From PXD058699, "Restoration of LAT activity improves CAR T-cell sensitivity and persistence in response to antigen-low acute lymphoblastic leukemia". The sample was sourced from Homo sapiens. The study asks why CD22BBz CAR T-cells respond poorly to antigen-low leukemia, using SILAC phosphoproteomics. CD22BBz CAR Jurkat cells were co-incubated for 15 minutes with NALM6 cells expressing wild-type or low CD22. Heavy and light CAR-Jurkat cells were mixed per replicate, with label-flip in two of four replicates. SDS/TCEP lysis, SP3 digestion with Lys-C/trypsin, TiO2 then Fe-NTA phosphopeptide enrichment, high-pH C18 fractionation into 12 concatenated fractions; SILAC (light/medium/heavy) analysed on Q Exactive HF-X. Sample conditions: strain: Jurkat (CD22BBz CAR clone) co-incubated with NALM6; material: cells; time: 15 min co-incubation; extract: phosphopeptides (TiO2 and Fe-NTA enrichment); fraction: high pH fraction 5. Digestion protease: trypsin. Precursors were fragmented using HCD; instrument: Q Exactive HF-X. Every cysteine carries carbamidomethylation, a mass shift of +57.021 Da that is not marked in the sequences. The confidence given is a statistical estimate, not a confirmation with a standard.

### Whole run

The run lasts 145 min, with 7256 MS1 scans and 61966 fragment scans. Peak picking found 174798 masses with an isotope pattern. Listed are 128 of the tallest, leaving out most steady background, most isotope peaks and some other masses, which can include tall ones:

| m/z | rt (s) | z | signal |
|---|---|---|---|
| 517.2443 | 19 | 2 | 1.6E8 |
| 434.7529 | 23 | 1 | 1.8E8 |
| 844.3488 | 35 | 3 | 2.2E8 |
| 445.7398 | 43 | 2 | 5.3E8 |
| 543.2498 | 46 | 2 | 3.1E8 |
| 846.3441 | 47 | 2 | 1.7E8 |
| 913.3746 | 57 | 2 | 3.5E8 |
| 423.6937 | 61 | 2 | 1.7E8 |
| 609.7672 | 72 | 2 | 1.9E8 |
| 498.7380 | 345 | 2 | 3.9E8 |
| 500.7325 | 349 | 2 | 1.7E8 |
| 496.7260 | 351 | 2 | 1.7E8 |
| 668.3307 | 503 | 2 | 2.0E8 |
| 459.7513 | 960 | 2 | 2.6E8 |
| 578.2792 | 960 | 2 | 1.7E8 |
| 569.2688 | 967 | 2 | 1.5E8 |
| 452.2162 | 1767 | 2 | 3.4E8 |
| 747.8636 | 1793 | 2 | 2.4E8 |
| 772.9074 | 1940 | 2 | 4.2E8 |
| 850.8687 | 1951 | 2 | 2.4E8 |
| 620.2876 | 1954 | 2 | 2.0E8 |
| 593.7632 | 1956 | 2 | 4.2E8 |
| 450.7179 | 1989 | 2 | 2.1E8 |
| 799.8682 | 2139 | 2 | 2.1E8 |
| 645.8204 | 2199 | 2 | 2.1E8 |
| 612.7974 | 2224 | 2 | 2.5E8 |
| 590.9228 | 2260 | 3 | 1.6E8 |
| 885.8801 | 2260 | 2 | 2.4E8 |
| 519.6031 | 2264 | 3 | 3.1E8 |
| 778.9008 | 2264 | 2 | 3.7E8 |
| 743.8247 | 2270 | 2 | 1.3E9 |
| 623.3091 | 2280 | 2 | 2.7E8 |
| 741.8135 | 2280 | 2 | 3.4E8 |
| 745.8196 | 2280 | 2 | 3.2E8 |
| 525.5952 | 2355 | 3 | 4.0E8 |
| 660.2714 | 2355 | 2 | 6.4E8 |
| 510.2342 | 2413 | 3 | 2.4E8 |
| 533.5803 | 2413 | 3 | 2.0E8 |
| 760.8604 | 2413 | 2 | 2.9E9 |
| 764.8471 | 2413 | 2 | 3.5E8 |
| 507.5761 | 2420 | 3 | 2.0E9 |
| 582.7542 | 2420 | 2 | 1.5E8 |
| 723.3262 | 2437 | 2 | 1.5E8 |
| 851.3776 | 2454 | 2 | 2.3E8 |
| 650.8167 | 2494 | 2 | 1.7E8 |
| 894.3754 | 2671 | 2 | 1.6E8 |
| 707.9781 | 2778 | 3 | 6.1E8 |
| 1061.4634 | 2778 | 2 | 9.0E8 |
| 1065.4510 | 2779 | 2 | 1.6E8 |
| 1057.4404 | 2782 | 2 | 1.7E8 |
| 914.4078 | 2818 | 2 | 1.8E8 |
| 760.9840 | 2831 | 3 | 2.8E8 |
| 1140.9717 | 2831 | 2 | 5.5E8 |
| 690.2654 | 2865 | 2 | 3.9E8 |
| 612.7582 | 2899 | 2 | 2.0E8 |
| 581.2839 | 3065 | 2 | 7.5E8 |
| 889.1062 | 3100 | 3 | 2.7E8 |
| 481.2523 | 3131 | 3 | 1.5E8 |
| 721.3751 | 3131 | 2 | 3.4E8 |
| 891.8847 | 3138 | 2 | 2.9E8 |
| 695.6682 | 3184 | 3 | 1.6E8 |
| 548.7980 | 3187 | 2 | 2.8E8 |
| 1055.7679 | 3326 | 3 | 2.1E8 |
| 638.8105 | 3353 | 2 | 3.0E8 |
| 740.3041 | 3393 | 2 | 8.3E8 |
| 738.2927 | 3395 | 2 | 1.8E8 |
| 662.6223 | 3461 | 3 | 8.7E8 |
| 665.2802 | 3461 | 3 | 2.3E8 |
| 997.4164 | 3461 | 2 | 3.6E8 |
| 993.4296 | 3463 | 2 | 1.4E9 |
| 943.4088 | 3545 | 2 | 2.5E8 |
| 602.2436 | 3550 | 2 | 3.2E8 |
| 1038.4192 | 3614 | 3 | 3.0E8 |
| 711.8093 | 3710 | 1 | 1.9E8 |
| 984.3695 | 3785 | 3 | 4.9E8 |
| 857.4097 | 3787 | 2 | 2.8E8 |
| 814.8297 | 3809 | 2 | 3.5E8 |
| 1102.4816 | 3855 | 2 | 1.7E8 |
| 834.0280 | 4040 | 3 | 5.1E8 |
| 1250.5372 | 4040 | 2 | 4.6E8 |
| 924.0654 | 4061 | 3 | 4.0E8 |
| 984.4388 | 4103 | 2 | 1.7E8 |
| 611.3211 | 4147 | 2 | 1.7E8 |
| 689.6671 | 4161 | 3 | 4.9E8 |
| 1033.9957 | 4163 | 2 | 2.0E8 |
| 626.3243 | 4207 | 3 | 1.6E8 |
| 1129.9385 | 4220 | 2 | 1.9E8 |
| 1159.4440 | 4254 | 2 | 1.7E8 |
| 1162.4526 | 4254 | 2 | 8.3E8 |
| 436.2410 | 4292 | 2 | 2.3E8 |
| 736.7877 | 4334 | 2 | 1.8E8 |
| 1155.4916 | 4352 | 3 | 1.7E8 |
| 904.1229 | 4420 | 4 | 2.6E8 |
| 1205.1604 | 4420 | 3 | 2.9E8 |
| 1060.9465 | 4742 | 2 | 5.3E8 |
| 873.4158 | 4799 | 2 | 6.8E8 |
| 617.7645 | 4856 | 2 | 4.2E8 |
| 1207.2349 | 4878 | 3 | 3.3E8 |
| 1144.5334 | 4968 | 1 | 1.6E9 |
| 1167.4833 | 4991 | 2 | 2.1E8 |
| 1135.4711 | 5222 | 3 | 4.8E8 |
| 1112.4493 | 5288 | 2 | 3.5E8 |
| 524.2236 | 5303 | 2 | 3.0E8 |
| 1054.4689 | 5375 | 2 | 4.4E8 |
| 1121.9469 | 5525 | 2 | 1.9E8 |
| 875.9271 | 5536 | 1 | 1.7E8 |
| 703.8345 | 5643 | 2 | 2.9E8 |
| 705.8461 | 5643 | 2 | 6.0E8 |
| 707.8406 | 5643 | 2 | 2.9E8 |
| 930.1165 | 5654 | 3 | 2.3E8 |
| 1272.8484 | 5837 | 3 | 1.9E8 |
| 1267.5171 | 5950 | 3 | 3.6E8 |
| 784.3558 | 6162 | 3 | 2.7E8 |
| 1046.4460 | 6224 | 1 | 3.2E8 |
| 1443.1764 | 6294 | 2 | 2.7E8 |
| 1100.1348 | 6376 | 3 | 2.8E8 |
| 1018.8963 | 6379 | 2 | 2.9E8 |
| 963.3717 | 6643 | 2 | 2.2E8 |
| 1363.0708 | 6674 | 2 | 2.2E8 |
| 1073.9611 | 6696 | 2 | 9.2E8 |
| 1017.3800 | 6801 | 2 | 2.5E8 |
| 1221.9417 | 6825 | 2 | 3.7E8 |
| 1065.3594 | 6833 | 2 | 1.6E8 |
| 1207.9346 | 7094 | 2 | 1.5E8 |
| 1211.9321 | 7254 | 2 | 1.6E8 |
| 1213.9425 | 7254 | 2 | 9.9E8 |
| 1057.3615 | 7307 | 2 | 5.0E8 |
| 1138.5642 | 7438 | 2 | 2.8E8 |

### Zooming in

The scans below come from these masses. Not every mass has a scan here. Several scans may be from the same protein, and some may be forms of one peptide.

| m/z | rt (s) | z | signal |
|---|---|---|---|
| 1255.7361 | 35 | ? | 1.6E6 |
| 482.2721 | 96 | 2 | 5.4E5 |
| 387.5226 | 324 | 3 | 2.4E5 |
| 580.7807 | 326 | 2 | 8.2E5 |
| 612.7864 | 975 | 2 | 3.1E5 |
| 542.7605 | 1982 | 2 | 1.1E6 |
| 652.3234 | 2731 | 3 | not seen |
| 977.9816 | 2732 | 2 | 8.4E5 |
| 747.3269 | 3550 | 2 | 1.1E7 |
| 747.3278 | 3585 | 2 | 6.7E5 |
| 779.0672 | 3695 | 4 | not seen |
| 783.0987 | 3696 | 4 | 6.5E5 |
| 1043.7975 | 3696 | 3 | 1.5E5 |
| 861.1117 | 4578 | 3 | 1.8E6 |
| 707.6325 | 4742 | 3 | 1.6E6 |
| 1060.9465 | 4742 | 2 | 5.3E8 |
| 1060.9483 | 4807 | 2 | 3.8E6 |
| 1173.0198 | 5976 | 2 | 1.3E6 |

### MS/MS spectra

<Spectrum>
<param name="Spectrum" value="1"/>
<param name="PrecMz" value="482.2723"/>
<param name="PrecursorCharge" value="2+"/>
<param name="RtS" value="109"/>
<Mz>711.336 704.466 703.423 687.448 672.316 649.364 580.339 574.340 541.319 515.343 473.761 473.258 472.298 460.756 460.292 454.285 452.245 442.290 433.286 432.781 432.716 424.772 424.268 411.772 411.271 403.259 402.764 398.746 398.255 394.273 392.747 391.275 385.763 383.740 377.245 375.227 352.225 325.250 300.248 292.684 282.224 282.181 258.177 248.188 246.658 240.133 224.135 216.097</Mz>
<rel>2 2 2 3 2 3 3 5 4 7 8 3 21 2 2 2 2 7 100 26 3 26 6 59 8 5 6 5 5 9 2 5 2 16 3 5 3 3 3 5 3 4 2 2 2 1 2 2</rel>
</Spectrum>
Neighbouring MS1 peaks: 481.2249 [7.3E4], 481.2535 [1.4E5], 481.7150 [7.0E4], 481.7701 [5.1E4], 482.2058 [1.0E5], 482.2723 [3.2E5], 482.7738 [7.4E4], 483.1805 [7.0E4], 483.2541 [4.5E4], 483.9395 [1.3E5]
Ion assignments: 472.30 (y4), 325.25 (b2), 454.29 (y4-H2O), 541.32 (y5-H3PO4), 352.23 (y6-H3PO4(2+)), 394.27 (b3-H3PO4), 433.29 (prec-H3PO4(2+)), 473.26 (prec-H2O(2+)), 473.76 (prec-NH3(2+))
Top hit: R[Label:13C(6)]R[Label:13C(6)]S[Phospho]PPPR[Label:13C(6)] (65%); or other (35%)
Protein: Serine/arginine-rich splicing factor 3 (SRSF3, P84103) (or a close relative), if the peptide is right

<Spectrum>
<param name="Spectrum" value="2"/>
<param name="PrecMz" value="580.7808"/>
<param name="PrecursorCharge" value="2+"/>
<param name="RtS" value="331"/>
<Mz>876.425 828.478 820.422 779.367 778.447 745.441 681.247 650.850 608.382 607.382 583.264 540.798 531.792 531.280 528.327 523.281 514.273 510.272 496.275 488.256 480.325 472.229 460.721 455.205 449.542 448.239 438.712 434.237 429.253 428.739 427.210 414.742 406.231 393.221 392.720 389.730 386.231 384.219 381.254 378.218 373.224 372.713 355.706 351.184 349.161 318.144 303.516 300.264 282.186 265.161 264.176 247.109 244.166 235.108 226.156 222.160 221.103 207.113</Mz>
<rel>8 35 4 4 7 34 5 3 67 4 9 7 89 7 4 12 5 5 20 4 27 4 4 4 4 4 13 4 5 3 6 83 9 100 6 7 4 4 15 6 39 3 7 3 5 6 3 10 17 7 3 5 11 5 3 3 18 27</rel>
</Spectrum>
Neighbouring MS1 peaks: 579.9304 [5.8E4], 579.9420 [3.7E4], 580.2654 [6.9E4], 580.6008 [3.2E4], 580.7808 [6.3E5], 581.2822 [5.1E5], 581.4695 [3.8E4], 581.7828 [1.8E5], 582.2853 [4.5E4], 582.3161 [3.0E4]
Ion assignments: 282.19 (y2), 381.25 (y3), 480.33 (y4), 608.38 (y5), 745.44 (y6), 373.22 (y6(2+)), 235.11 (b2), 681.25 (b5), 264.18 (y2-H2O), 265.16 (y2-NH3), 828.48 (y7-H3PO4), 414.74 (y7-H3PO4(2+)), 496.28 (y8-H3PO4(2+)), 318.14 (b3-H3PO4), 455.21 (b4-H3PO4), 583.26 (b5-H3PO4), 207.11 (a2), 531.79 (prec-H3PO4(2+))
Top hit: AYT[Phospho]HQVVTR[Label:13C(6)] (99%)
Protein: Cyclin-dependent kinase 7 (CDK7, P50613)

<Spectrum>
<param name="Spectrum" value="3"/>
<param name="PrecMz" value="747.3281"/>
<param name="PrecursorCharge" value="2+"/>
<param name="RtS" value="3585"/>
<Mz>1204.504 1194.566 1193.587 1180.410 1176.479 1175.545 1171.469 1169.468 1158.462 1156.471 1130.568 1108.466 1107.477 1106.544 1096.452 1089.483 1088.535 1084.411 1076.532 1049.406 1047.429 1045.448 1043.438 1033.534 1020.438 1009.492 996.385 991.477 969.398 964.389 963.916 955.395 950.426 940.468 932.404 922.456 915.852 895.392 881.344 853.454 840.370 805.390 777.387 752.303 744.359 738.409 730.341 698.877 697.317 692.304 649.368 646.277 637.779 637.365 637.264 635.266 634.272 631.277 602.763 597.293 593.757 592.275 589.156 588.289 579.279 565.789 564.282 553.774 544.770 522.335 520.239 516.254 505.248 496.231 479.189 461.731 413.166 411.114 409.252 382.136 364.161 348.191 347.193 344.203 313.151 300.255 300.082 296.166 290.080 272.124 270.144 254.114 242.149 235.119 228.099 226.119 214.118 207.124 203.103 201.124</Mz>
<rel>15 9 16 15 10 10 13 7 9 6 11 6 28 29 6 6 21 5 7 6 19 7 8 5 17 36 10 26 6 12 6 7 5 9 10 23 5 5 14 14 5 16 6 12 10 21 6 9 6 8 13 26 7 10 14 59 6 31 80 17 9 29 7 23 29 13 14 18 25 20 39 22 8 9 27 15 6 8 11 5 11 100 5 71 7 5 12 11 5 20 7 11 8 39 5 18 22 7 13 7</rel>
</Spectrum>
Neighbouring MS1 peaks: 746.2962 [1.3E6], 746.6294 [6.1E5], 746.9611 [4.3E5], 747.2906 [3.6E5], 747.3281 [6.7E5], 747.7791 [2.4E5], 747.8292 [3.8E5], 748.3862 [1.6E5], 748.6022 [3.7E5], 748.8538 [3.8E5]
Ion assignments: 296.17 (y2), 409.25 (y3), 522.34 (y4), 637.37 (y5), 738.41 (y6), 1020.44 (y8), 1107.48 (y9), 1204.50 (y10), 602.76 (y10(2+)), 646.28 (y11(2+)), 203.10 (b2), 922.46 (y8-H3PO4), 461.73 (y8-H3PO4(2+)), 1009.49 (y9-H3PO4), 505.25 (y9-H3PO4(2+)), 1106.54 (y10-H3PO4), 553.77 (y10-H3PO4(2+)), 593.76 (y10-H2O(2+)), 1193.59 (y11-H3PO4), 597.29 (y11-H3PO4(2+)), 637.26 (y11-H2O(2+)), 272.12 (b3-H2O)
Top hit: TTSPSS[Phospho]DTDLLDR[Label:13C(6)] (85%); or TTSPSSDT[Phospho]DLLDR[Label:13C(6)] (5%)
The fragments leave the site open.
Protein: PHD finger protein 12 (PHF12, Q96QT6)

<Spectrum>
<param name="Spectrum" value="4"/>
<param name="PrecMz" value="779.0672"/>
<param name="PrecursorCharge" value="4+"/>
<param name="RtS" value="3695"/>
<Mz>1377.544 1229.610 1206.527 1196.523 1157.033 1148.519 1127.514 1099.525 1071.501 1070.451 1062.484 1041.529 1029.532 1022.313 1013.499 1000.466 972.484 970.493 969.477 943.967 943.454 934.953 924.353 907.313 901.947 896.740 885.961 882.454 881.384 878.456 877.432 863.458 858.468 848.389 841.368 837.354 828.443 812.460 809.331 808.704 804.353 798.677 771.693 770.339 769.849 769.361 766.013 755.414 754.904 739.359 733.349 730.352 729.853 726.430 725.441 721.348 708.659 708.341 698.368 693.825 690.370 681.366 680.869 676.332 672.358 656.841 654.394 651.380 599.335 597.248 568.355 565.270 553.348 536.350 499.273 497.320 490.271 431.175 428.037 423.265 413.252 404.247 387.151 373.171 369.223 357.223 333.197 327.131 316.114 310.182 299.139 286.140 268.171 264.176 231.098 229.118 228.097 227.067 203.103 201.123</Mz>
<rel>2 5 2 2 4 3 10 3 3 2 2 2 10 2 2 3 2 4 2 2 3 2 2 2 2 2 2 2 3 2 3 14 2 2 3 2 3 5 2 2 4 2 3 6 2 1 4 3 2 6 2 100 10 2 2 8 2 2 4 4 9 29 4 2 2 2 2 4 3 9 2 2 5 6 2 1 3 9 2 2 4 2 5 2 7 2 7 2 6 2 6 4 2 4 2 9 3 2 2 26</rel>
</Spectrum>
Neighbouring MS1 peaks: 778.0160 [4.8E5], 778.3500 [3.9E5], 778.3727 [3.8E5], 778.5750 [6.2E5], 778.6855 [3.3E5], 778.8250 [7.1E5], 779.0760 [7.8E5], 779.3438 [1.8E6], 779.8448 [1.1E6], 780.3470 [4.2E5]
Ion assignments: 369.22 (y3), 497.32 (y4), 568.36 (y5), 413.25 (y7(2+)), 599.34 (y10(2+)), 656.84 (y11(2+)), 877.43 (y14(2+)), 934.95 (y15(2+)), 798.68 (y20(3+)), 229.12 (b2), 286.14 (b3), 373.17 (b4), 404.25 (y7-H2O(2+)), 698.37 (y12-H3PO4(2+)), 754.90 (y13-H3PO4(2+)), 828.44 (y14-H3PO4(2+)), 885.96 (y15-H3PO4(2+)), 1062.48 (y18-H3PO4(2+)), 1148.52 (y20-H3PO4(2+)), 201.12 (a2)
Top hit: DLGSTEDGDGT[Phospho]DDFLT[Phospho]DKEDEKAKPPR selected as M+2 (60%); or DLGST[Phospho]EDGDGTDDFLT[Phospho]DKEDEKAKPPR selected as M+2 (25%); or DLGS[Phospho]TEDGDGTDDFLT[Phospho]DKEDEKAKPPR selected as M+2 (5%)
The fragments leave the site open.
Protein: Surfeit locus protein 2 (SURF2, Q15527)

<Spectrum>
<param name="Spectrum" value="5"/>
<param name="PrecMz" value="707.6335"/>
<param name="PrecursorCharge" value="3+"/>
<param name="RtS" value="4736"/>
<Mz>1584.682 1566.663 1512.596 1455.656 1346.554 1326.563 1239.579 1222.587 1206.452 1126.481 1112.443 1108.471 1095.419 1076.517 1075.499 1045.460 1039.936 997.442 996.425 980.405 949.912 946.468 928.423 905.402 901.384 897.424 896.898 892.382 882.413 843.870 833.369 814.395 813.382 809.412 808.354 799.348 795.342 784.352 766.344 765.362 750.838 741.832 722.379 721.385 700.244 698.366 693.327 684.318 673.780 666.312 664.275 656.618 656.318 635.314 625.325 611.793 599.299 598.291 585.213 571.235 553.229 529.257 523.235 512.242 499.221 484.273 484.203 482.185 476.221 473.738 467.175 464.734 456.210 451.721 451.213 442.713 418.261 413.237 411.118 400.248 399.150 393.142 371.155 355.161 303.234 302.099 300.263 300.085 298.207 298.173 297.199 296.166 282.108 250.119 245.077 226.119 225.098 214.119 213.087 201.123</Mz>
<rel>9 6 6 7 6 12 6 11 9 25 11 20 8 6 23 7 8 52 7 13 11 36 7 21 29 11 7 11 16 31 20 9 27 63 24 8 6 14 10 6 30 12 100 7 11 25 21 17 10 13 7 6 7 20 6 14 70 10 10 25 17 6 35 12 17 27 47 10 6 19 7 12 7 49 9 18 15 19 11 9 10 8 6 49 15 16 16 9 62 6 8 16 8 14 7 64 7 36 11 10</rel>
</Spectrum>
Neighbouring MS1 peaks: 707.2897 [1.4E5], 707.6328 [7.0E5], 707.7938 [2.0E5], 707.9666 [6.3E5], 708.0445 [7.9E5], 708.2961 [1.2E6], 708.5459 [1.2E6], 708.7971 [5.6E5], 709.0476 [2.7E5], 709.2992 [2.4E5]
Ion assignments: 298.21 (y2), 413.24 (y3), 484.27 (y4), 599.30 (y5), 698.37 (y6), 813.38 (y7), 980.41 (y8), 1095.42 (y9), 214.12 (b2), 784.35 (b7), 897.42 (b8), 882.41 (y8-H3PO4), 482.19 (y8-NH3(2+)), 997.44 (y9-H3PO4), 499.22 (y9-H3PO4(2+)), 1126.48 (y10-H3PO4), 1206.45 (y10-H2O), 1239.58 (y11-H3PO4), 1455.66 (y13-H3PO4), 1584.68 (y14-H3PO4), 905.40 (y16-H3PO4(2+)), 766.34 (b7-H2O), 302.10 (internal DAD), 355.16 (internal PQE), 484.20 (internal PQEE), 571.24 (internal PQEES), 684.32 (internal PQEESL)
Top hit: NVPQEESLEDS[Phospho]DVDADFK[Label:2H(4)] (99%)
Protein: Importin subunit alpha-4 (KPNA3, O00505)

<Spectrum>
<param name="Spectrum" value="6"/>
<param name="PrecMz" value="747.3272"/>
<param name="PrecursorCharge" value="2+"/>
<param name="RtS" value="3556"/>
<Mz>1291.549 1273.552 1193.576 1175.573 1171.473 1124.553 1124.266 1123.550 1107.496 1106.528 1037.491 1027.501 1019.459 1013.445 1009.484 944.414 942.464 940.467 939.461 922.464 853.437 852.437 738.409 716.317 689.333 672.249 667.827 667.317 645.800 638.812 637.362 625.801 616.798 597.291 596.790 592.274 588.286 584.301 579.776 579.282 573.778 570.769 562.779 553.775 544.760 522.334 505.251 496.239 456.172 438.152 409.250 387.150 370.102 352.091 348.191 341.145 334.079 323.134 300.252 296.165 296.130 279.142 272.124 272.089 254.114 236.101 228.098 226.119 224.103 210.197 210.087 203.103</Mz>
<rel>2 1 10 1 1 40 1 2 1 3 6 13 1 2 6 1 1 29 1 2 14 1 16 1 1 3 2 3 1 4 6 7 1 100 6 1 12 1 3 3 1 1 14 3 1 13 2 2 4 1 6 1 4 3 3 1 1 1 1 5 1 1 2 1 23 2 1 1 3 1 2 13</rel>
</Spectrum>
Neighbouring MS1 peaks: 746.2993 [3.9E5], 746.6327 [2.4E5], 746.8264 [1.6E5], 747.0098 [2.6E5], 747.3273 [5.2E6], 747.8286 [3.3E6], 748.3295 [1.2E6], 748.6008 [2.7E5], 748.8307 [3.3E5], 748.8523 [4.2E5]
The same precursor as scan 3 and at about the same time. A modification may sit on another residue here, which would move the fragments between the two sites. The peaks in common include that scan's b2, y2, y3, y4, y5 and y6.
Ion assignments: 296.17 (y2), 409.25 (y3), 522.33 (y4), 637.36 (y5), 738.41 (y6), 853.44 (y7), 940.47 (y8), 1027.50 (y9), 1124.55 (y10), 562.78 (y10(2+)), 1291.55 (y11), 203.10 (b2), 370.10 (b3), 279.14 (y2-NH3), 922.46 (y8-H2O), 1009.48 (y9-H2O), 505.25 (y9-H2O(2+)), 553.78 (y10-H2O(2+)), 1193.58 (y11-H3PO4), 1273.55 (y11-H2O), 597.29 (y11-H3PO4(2+)), 272.12 (b3-H3PO4), 352.09 (b3-H2O), 387.15 (internal PSSD)
Top hit: TTS[Phospho]PSSDTDLLDR[Label:13C(6)] (99%)
Protein: PHD finger protein 12 (PHF12, Q96QT6)

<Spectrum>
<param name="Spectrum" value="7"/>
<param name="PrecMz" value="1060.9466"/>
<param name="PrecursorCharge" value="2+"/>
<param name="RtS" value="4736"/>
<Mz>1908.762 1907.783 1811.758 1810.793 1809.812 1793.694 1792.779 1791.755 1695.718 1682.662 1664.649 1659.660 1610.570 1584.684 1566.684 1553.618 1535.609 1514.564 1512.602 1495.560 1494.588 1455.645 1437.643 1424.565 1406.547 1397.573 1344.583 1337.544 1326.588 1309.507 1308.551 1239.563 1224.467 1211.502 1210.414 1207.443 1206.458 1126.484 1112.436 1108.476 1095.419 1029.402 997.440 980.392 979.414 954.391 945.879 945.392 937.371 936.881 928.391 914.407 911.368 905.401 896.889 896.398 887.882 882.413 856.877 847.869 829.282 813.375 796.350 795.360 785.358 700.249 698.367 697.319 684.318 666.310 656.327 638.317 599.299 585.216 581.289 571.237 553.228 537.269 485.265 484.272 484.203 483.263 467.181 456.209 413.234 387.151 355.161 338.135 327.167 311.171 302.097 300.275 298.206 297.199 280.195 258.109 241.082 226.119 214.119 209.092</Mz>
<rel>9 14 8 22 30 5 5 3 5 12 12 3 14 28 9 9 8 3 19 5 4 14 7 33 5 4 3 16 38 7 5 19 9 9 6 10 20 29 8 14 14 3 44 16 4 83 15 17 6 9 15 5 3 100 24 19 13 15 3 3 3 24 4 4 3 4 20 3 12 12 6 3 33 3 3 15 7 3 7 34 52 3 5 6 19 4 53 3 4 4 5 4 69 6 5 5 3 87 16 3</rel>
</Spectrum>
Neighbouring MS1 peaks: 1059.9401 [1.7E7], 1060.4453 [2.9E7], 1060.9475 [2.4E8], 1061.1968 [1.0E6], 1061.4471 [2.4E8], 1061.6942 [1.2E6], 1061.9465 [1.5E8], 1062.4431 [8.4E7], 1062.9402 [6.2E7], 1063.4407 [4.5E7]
The same neutral mass as scan 5, at another charge and at about the same time. The peaks in common include that scan's b2, y2, y3, y4, y5, y6, y8 and y9.
Ion assignments: 298.21 (y2), 413.23 (y3), 484.27 (y4), 599.30 (y5), 698.37 (y6), 980.39 (y8), 1095.42 (y9), 1224.47 (y10), 1337.54 (y11), 1553.62 (y13), 1682.66 (y14), 1907.78 (y16), 954.39 (y16(2+)), 214.12 (b2), 311.17 (b3), 697.32 (b6), 280.20 (y2-H2O), 581.29 (y5-H2O), 882.41 (y8-H3PO4), 997.44 (y9-H3PO4), 1126.48 (y10-H3PO4), 1206.46 (y10-H2O), 1207.44 (y10-NH3), 1239.56 (y11-H3PO4), 1455.65 (y13-H3PO4), 1535.61 (y13-H2O), 1584.68 (y14-H3PO4), 1664.65 (y14-H2O), 1793.69 (y15-NH3), 856.88 (y15-H3PO4(2+)), 1809.81 (y16-H3PO4), 905.40 (y16-H3PO4(2+)), 945.39 (y16-H2O(2+)), 945.88 (y16-NH3(2+)), 226.12 (internal PQ), 258.11 (internal QE), 302.10 (internal DAD), 355.16 (internal PQE), 387.15 (internal QEE), 484.20 (internal PQEE), 571.24 (internal PQEES), 684.32 (internal PQEESL)
Top hit: NVPQEESLEDS[Phospho]DVDADFK[Label:2H(4)] (99%)
Protein: Importin subunit alpha-4 (KPNA3, O00505)

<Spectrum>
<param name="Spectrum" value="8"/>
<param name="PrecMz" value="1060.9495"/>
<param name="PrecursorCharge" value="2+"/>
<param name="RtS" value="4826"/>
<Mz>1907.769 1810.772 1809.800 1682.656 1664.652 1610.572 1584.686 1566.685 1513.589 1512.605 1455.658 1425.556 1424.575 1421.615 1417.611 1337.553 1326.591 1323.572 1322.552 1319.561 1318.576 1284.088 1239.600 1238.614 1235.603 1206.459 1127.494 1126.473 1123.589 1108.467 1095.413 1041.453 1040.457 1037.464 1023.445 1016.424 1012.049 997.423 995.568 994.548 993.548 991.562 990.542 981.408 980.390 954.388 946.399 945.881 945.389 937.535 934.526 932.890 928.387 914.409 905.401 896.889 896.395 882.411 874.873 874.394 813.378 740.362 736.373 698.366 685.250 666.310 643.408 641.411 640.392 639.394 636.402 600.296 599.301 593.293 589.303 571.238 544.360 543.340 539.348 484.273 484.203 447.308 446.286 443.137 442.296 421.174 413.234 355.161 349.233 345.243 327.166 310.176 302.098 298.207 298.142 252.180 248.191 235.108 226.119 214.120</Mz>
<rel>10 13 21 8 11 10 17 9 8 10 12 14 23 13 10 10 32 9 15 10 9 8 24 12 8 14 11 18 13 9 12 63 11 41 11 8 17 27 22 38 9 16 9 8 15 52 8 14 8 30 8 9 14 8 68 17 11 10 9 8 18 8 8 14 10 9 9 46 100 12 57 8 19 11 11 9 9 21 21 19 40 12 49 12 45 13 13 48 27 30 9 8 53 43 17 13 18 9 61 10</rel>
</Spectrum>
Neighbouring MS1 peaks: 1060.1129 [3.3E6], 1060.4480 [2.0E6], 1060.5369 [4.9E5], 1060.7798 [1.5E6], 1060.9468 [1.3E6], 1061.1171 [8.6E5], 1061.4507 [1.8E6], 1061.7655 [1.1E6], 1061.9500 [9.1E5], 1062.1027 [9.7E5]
The same neutral mass as scan 5, at another charge. Recurring here: that scan's y2, y3, y4, y5, y6, y7, y8 and y9.
Ion assignments: 298.21 (y2), 413.23 (y3), 484.27 (y4), 599.30 (y5), 698.37 (y6), 813.38 (y7), 980.39 (y8), 1095.41 (y9), 1337.55 (y11), 1424.58 (y12), 1682.66 (y14), 1907.77 (y16), 954.39 (y16(2+)), 214.12 (b2), 882.41 (y8-H3PO4), 997.42 (y9-H3PO4), 1126.47 (y10-H3PO4), 1206.46 (y10-H2O), 1326.59 (y12-H3PO4), 1455.66 (y13-H3PO4), 1584.69 (y14-H3PO4), 1664.65 (y14-H2O), 1809.80 (y16-H3PO4), 905.40 (y16-H3PO4(2+)), 945.39 (y16-H2O(2+)), 945.88 (y16-NH3(2+)), 302.10 (internal DAD), 355.16 (internal PQE), 484.20 (internal PQEE), 571.24 (internal PQEES)
Top hit: NVPQEESLEDS[Phospho]DVDADFK[Label:2H(4)] (99%)
Protein: Importin subunit alpha-4 (KPNA3, O00505)

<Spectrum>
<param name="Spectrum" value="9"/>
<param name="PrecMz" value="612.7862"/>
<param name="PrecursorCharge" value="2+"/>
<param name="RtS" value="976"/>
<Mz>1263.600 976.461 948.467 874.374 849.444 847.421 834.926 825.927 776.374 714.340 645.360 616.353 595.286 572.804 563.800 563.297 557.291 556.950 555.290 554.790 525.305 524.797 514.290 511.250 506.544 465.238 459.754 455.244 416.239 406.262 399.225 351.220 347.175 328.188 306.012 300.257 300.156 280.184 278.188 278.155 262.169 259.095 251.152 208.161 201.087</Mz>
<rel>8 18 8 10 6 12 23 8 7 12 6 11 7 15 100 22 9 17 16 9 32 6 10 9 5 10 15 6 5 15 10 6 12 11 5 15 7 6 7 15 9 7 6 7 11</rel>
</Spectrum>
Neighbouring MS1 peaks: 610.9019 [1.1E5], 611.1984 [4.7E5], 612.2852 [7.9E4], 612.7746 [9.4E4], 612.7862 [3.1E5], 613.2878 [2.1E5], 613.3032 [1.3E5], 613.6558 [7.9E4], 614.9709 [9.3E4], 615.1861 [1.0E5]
Ion assignments: 280.18 (y2), 351.22 (y3), 511.25 (y4), 278.16 (b2), 714.34 (b6), 874.37 (b7), 262.17 (y2-H2O), 849.44 (y8-H3PO4), 347.18 (b3-H3PO4), 616.35 (b6-H3PO4), 776.37 (b7-H3PO4), 847.42 (b8-H3PO4), 976.46 (b9-H3PO4), 563.80 (prec-H3PO4(2+)), 201.09 (internal AE)
Top hit: R[Label:13C(6)]DS[Phospho]IGVCAEK[Label:2H(4)] (99%)
Protein: Cytokine receptor-like factor 3 (CRLF3, Q8IUI8)

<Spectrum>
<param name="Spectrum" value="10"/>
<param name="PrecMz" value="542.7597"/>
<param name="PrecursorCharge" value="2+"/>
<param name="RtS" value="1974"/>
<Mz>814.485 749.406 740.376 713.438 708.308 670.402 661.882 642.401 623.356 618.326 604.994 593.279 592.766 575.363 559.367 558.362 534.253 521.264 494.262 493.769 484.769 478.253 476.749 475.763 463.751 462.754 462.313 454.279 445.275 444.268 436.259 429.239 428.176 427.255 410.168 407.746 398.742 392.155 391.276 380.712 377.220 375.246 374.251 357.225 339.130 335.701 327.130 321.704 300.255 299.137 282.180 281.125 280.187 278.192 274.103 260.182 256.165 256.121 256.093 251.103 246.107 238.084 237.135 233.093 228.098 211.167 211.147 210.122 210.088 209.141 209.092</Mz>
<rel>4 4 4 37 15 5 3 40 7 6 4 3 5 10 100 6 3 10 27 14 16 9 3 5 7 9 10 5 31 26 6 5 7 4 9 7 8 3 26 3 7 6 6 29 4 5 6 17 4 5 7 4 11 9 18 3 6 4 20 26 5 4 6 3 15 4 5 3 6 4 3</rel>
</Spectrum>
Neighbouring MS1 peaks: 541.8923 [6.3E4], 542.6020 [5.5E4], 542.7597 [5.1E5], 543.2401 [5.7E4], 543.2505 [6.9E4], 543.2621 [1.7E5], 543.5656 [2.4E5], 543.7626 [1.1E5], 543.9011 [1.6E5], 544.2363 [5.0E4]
Ion assignments: 391.28 (y3), 462.31 (y4), 559.37 (y5), 280.19 (y5(2+)), 740.38 (y6), 274.10 (b3), 374.25 (y3-NH3), 642.40 (y6-H3PO4), 321.70 (y6-H3PO4(2+)), 713.44 (y7-H3PO4), 357.23 (y7-H3PO4(2+)), 814.49 (y8-H3PO4), 407.75 (y8-H3PO4(2+)), 436.26 (y9-H3PO4(2+)), 256.09 (b3-H2O), 327.13 (b4-H2O), 428.18 (b5-H3PO4), 246.11 (a3), 493.77 (prec-H3PO4(2+)), 534.25 (prec-NH3(2+)), 282.18 (internal API)
Top hit: DGTAT[Phospho]PAPIR[Label:13C(6)] (99%)
Protein: NACHT, LRR and PYD domains-containing protein 1 (NLRP1, Q9C000)

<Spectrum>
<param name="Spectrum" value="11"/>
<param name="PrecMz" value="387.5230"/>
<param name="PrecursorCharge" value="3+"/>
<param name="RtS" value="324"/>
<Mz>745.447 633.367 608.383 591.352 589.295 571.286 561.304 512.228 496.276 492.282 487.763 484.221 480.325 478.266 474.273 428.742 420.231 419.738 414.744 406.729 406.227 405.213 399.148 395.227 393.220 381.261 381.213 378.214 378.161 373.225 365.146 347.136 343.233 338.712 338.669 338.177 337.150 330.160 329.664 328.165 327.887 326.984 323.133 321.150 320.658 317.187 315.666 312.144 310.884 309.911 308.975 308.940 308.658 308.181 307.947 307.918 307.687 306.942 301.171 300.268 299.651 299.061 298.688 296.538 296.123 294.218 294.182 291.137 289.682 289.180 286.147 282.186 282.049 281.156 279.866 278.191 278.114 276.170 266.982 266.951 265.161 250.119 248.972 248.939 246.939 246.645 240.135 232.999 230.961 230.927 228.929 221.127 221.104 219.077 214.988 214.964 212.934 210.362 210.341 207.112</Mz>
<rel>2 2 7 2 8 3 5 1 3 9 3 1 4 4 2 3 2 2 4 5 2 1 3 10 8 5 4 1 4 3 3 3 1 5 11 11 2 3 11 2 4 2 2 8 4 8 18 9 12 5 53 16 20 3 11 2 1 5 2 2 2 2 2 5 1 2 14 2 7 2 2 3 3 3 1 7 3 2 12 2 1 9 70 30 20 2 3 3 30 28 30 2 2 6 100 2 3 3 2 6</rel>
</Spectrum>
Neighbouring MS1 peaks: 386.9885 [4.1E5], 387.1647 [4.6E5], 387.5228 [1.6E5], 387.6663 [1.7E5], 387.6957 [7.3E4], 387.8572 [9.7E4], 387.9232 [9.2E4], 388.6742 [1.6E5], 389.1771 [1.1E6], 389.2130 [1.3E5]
Ion assignments: 282.19 (y2), 381.26 (y3), 480.33 (y4), 608.38 (y5), 745.45 (y6), 373.23 (y6(2+)), 265.16 (y2-NH3), 591.35 (y5-NH3), 414.74 (y7-H3PO4(2+)), 496.28 (y8-H3PO4(2+)), 207.11 (a2)
Top hit: AYT[Phospho]HQVVTR[Label:13C(6)] (40%); or other (60%)
Protein: Cyclin-dependent kinase 7 (CDK7, P50613), if the peptide is right

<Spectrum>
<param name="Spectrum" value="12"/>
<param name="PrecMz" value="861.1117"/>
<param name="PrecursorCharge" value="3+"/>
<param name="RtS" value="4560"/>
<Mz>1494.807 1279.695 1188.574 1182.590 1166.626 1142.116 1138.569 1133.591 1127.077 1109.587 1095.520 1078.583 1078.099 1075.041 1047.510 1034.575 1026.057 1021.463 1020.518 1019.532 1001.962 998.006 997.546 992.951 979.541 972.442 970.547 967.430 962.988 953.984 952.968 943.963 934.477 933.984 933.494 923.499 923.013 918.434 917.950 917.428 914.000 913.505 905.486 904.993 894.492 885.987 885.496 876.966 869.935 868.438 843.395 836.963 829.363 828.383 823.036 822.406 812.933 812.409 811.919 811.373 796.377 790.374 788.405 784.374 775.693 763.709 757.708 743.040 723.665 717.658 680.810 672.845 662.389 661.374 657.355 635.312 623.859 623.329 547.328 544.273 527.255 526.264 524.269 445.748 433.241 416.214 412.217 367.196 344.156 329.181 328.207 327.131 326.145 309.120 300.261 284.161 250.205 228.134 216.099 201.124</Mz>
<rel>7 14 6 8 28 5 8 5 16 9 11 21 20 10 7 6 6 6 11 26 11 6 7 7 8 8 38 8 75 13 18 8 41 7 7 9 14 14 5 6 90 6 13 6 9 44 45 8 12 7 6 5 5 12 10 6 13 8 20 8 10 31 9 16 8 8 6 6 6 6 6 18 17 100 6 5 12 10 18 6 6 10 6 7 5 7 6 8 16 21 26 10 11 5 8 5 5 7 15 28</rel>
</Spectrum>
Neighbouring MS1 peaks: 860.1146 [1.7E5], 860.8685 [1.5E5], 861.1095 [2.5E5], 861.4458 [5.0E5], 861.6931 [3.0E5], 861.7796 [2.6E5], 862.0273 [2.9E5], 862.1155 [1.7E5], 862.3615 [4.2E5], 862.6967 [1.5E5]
Ion assignments: 661.37 (y6), 1095.52 (y10), 672.85 (y12(2+)), 934.48 (y17(2+)), 962.99 (y18(2+)), 1019.53 (y19(2+)), 1127.08 (y21(2+)), 201.12 (b2), 329.18 (b3), 416.21 (b4), 544.27 (b5), 657.36 (b6), 997.55 (y10-H3PO4), 623.86 (y12-H3PO4(2+)), 836.96 (y16-H3PO4(2+)), 885.50 (y17-H3PO4(2+)), 914.00 (y18-H3PO4(2+)), 953.98 (y18-H2O(2+)), 970.55 (y19-H3PO4(2+)), 1034.58 (y20-H3PO4(2+)), 1075.04 (y20-NH3(2+)), 1078.10 (y21-H3PO4(2+)), 1142.12 (y22-H3PO4(2+)), 1182.59 (y22-NH3(2+)), 526.26 (b5-H2O), 216.10 (internal QS), 228.13 (internal VQ), 326.15 (internal QSQ-H2O), 344.16 (internal QSQ), 524.27 (internal PPLTD)
Top hit: TVQSQIGPPLTDSR[Label:13C(6)]PLGS[Phospho]PPNATR[Label:13C(6)] (90%)
Protein: PHD finger protein 12 (PHF12, Q96QT6)

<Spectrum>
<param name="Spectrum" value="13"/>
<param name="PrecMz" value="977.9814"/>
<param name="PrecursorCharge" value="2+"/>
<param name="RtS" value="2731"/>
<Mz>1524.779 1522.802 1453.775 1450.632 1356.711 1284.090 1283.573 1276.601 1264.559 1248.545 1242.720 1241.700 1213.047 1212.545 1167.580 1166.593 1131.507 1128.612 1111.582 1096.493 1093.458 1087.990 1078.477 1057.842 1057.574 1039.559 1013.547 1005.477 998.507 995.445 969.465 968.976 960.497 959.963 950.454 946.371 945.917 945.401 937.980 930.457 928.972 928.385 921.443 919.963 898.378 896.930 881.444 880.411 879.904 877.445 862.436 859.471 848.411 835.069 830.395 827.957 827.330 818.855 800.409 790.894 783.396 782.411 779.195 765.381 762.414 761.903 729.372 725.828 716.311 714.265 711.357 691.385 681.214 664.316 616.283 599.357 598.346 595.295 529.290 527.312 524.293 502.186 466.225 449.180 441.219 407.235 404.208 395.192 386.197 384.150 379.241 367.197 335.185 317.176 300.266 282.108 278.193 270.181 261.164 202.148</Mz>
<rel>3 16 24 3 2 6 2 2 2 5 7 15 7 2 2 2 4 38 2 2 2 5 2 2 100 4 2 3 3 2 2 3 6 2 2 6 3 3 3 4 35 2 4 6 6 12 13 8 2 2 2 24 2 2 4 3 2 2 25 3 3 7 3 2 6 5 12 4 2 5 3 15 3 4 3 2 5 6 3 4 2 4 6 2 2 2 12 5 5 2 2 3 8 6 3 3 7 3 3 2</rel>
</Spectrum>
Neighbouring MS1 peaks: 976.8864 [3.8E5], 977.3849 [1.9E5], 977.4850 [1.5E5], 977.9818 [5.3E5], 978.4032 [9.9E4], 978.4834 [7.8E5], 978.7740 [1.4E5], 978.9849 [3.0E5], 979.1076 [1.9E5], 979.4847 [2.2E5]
Ion assignments: 278.19 (y2), 379.24 (y3), 691.39 (y6), 762.41 (y7), 859.47 (y8), 1057.57 (y10), 529.29 (y10(2+)), 1128.61 (y11), 1241.70 (y12), 1356.71 (y13), 1453.78 (y14), 335.19 (b3), 502.19 (b4), 714.27 (b6), 898.38 (b8), 995.45 (b9), 1096.49 (b10), 1264.56 (b12), 261.16 (y2-NH3), 1039.56 (y10-H2O), 1111.58 (y11-NH3), 1522.80 (y15-H3PO4), 761.90 (y15-H3PO4(2+)), 827.96 (y16-H3PO4(2+)), 317.18 (b3-H2O), 404.21 (b4-H3PO4), 616.28 (b6-H3PO4), 729.37 (b7-H3PO4), 800.41 (b8-H3PO4), 998.51 (b10-H3PO4), 1078.48 (b10-H2O), 1166.59 (b12-H3PO4), 830.40 (b16-H2O(2+)), 968.98 (prec-H2O(2+)), 969.47 (prec-NH3(2+)), 367.20 (internal APTP)
Top hit: SDK[Label:2H(4)]S[Phospho]PDLAPTPAPQSTPR[Label:13C(6)] (99%)
Protein: Eukaryotic translation initiation factor 2A (EIF2A, Q9BY44)

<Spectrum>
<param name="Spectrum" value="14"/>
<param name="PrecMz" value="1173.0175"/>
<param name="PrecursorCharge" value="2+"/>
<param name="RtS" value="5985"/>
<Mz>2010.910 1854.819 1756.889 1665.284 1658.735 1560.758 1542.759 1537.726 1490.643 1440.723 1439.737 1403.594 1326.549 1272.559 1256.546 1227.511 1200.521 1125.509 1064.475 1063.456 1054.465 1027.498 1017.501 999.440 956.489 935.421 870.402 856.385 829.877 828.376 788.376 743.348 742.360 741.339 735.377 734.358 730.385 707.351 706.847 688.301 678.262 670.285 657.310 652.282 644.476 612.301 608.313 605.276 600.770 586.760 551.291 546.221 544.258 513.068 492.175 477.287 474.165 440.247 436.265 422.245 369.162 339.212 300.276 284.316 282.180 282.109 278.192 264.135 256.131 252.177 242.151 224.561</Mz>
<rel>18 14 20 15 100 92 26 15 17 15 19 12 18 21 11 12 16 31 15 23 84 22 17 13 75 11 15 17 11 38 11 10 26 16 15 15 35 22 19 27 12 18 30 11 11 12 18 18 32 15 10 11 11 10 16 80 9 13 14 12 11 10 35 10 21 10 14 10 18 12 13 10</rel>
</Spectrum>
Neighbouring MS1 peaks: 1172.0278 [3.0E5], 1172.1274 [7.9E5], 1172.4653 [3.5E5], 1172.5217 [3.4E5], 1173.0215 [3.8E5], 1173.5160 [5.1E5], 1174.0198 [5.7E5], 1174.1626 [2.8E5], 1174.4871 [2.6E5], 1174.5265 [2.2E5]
Ion assignments: nothing assigned
Top hit: no peptide assigned

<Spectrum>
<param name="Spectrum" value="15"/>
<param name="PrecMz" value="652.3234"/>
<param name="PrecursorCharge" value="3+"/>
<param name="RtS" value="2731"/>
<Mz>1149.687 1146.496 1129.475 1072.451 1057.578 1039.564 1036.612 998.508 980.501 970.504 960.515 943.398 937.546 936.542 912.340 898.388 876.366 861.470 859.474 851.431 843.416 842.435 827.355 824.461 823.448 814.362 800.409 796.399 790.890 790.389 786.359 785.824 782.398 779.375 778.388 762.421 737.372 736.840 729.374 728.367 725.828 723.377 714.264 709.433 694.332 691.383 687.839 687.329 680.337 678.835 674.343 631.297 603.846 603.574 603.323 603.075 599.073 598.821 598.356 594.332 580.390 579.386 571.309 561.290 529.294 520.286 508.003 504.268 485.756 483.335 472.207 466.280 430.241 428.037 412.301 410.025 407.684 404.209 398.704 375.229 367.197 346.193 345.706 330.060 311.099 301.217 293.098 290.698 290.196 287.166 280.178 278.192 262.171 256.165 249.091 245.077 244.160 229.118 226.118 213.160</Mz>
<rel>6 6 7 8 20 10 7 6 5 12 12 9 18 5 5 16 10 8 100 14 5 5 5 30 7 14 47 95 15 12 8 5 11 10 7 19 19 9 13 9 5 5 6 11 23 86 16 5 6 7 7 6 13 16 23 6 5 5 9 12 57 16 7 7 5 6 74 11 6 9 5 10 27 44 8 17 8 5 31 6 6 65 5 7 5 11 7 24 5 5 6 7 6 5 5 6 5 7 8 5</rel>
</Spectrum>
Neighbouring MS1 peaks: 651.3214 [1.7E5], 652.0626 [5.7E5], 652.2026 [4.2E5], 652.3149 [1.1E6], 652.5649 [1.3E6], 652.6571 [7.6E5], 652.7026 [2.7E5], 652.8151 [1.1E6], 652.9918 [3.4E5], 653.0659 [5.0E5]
Same neutral mass as scan 13, at another charge and at about the same time. The peaks in common include scan 13's b6, b8, y2, y6, y7, y8, y10 and y10(2+).
Ion assignments: 278.19 (y2), 594.33 (y5), 691.38 (y6), 346.19 (y6(2+)), 762.42 (y7), 859.47 (y8), 430.24 (y8(2+)), 960.52 (y9), 1057.58 (y10), 529.29 (y10(2+)), 714.26 (b6), 827.36 (b7), 898.39 (b8), 1039.56 (y10-H2O), 520.29 (y10-H2O(2+)), 404.21 (b4-H3PO4), 729.37 (b7-H3PO4), 800.41 (b8-H3PO4), 998.51 (b10-H3PO4), 736.84 (b14-NH3(2+)), 367.20 (internal APTP)
Top hit: SDK[Label:2H(4)]S[Phospho]PDLAPTPAPQSTPR[Label:13C(6)] (75%); or S[Phospho]DK[Label:2H(4)]SPDLAPTPAPQSTPR[Label:13C(6)] (20%)
The fragments leave the site open.
Protein: Eukaryotic translation initiation factor 2A (EIF2A, Q9BY44)

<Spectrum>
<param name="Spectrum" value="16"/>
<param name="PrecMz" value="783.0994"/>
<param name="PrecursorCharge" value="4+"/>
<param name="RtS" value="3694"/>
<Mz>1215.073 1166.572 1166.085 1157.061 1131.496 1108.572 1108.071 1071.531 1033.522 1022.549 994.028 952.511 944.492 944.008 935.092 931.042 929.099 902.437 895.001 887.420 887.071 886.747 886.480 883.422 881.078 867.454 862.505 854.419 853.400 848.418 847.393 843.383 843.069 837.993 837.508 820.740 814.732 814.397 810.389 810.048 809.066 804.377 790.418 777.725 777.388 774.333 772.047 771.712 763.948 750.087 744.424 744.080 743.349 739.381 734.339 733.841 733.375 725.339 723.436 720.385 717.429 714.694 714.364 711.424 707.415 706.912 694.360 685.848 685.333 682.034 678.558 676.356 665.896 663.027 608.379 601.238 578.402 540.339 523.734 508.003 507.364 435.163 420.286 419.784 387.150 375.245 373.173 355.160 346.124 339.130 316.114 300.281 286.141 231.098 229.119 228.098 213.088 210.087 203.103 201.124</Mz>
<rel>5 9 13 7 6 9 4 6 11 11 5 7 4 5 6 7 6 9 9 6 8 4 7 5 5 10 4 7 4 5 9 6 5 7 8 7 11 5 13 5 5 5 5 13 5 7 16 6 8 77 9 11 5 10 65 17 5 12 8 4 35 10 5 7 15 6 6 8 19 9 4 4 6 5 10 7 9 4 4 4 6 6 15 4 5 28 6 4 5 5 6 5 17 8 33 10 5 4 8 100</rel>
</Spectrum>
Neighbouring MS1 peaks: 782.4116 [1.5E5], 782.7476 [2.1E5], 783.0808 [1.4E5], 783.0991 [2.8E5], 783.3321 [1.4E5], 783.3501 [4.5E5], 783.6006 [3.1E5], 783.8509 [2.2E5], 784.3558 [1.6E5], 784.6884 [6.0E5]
Ion assignments: 375.25 (y3), 507.36 (y4), 578.40 (y5), 420.29 (y7(2+)), 608.38 (y10(2+)), 665.90 (y11(2+)), 886.48 (y14(2+)), 229.12 (b2), 286.14 (b3), 373.17 (b4), 707.42 (y12-H3PO4(2+)), 763.95 (y13-H3PO4(2+)), 895.00 (y15-H3PO4(2+)), 952.51 (y16-H3PO4(2+)), 1071.53 (y18-H3PO4(2+)), 1215.07 (y21-H3PO4(2+)), 355.16 (b4-H2O), 201.12 (a2), 346.12 (internal TED)
Top hit: DLGSTEDGDGT[Phospho]DDFLT[Phospho]DK[Label:2H(4)]EDEK[Label:2H(4)]AK[Label:2H(4)]PPR[Label:13C(6)] (85%); or DLGST[Phospho]EDGDGTDDFLT[Phospho]DK[Label:2H(4)]EDEK[Label:2H(4)]AK[Label:2H(4)]PPR[Label:13C(6)] (10%)
The fragments leave the site open.
Protein: Surfeit locus protein 2 (SURF2, Q15527)

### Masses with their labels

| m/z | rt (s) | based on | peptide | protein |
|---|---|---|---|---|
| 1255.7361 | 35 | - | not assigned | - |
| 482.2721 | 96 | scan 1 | R[Label:13C(6)]R[Label:13C(6)]S[Phospho]PPPR[Label:13C(6)] (uncertain) | SRSF3 (or a close relative), if the peptide is right |
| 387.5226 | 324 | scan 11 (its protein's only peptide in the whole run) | AYT[Phospho]HQVVTR[Label:13C(6)] (only a guess) | CDK7, if the peptide is right (rests on one peptide) |
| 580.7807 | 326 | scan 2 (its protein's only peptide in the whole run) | AYT[Phospho]HQVVTR[Label:13C(6)] | CDK7 (rests on one peptide) |
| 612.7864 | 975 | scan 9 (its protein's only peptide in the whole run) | R[Label:13C(6)]DS[Phospho]IGVCAEK[Label:2H(4)] | CRLF3 (rests on one peptide) |
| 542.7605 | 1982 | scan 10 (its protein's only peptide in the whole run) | DGTAT[Phospho]PAPIR[Label:13C(6)] | NLRP1 (rests on one peptide) |
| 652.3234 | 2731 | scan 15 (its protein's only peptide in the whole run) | SDK[Label:2H(4)]S[Phospho]PDLAPTPAPQSTPR[Label:13C(6)] (site uncertain) | EIF2A (rests on one peptide) |
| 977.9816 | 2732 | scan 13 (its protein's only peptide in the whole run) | SDK[Label:2H(4)]S[Phospho]PDLAPTPAPQSTPR[Label:13C(6)] | EIF2A (rests on one peptide) |
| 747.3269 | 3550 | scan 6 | TTS[Phospho]PSSDTDLLDR[Label:13C(6)] | PHF12 |
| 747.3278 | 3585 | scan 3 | TTSPSS[Phospho]DTDLLDR[Label:13C(6)] (site uncertain) | PHF12 |
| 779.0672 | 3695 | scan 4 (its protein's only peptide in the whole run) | DLGSTEDGDGT[Phospho]DDFLT[Phospho]DKEDEKAKPPR selected as M+2 (site uncertain) | SURF2 (rests on one peptide) |
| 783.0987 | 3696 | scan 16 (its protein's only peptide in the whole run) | DLGSTEDGDGT[Phospho]DDFLT[Phospho]DK[Label:2H(4)]EDEK[Label:2H(4)]AK[Label:2H(4)]PPR[Label:13C(6)] (site uncertain) | SURF2 (rests on one peptide) |
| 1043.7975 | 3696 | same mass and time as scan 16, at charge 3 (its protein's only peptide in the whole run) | DLGSTEDGDGT[Phospho]DDFLT[Phospho]DK[Label:2H(4)]EDEK[Label:2H(4)]AK[Label:2H(4)]PPR[Label:13C(6)] (site uncertain) | SURF2 (rests on one peptide) |
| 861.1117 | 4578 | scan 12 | TVQSQIGPPLTDSR[Label:13C(6)]PLGS[Phospho]PPNATR[Label:13C(6)] | PHF12 |
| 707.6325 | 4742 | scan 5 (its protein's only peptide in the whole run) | NVPQEESLEDS[Phospho]DVDADFK[Label:2H(4)] | KPNA3 (rests on one peptide) |
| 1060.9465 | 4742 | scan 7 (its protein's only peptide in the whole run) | NVPQEESLEDS[Phospho]DVDADFK[Label:2H(4)] | KPNA3 (rests on one peptide) |
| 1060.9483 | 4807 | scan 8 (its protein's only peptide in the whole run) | NVPQEESLEDS[Phospho]DVDADFK[Label:2H(4)] | KPNA3 (rests on one peptide) |
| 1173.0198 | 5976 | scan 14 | not assigned | - |

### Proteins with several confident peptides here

- Scans 3, 6 and 12: 2 peptides of PHD finger protein 12 (PHF12, Q96QT6). These scans cover residues 129-141 and 645-668 of its 1004 residues.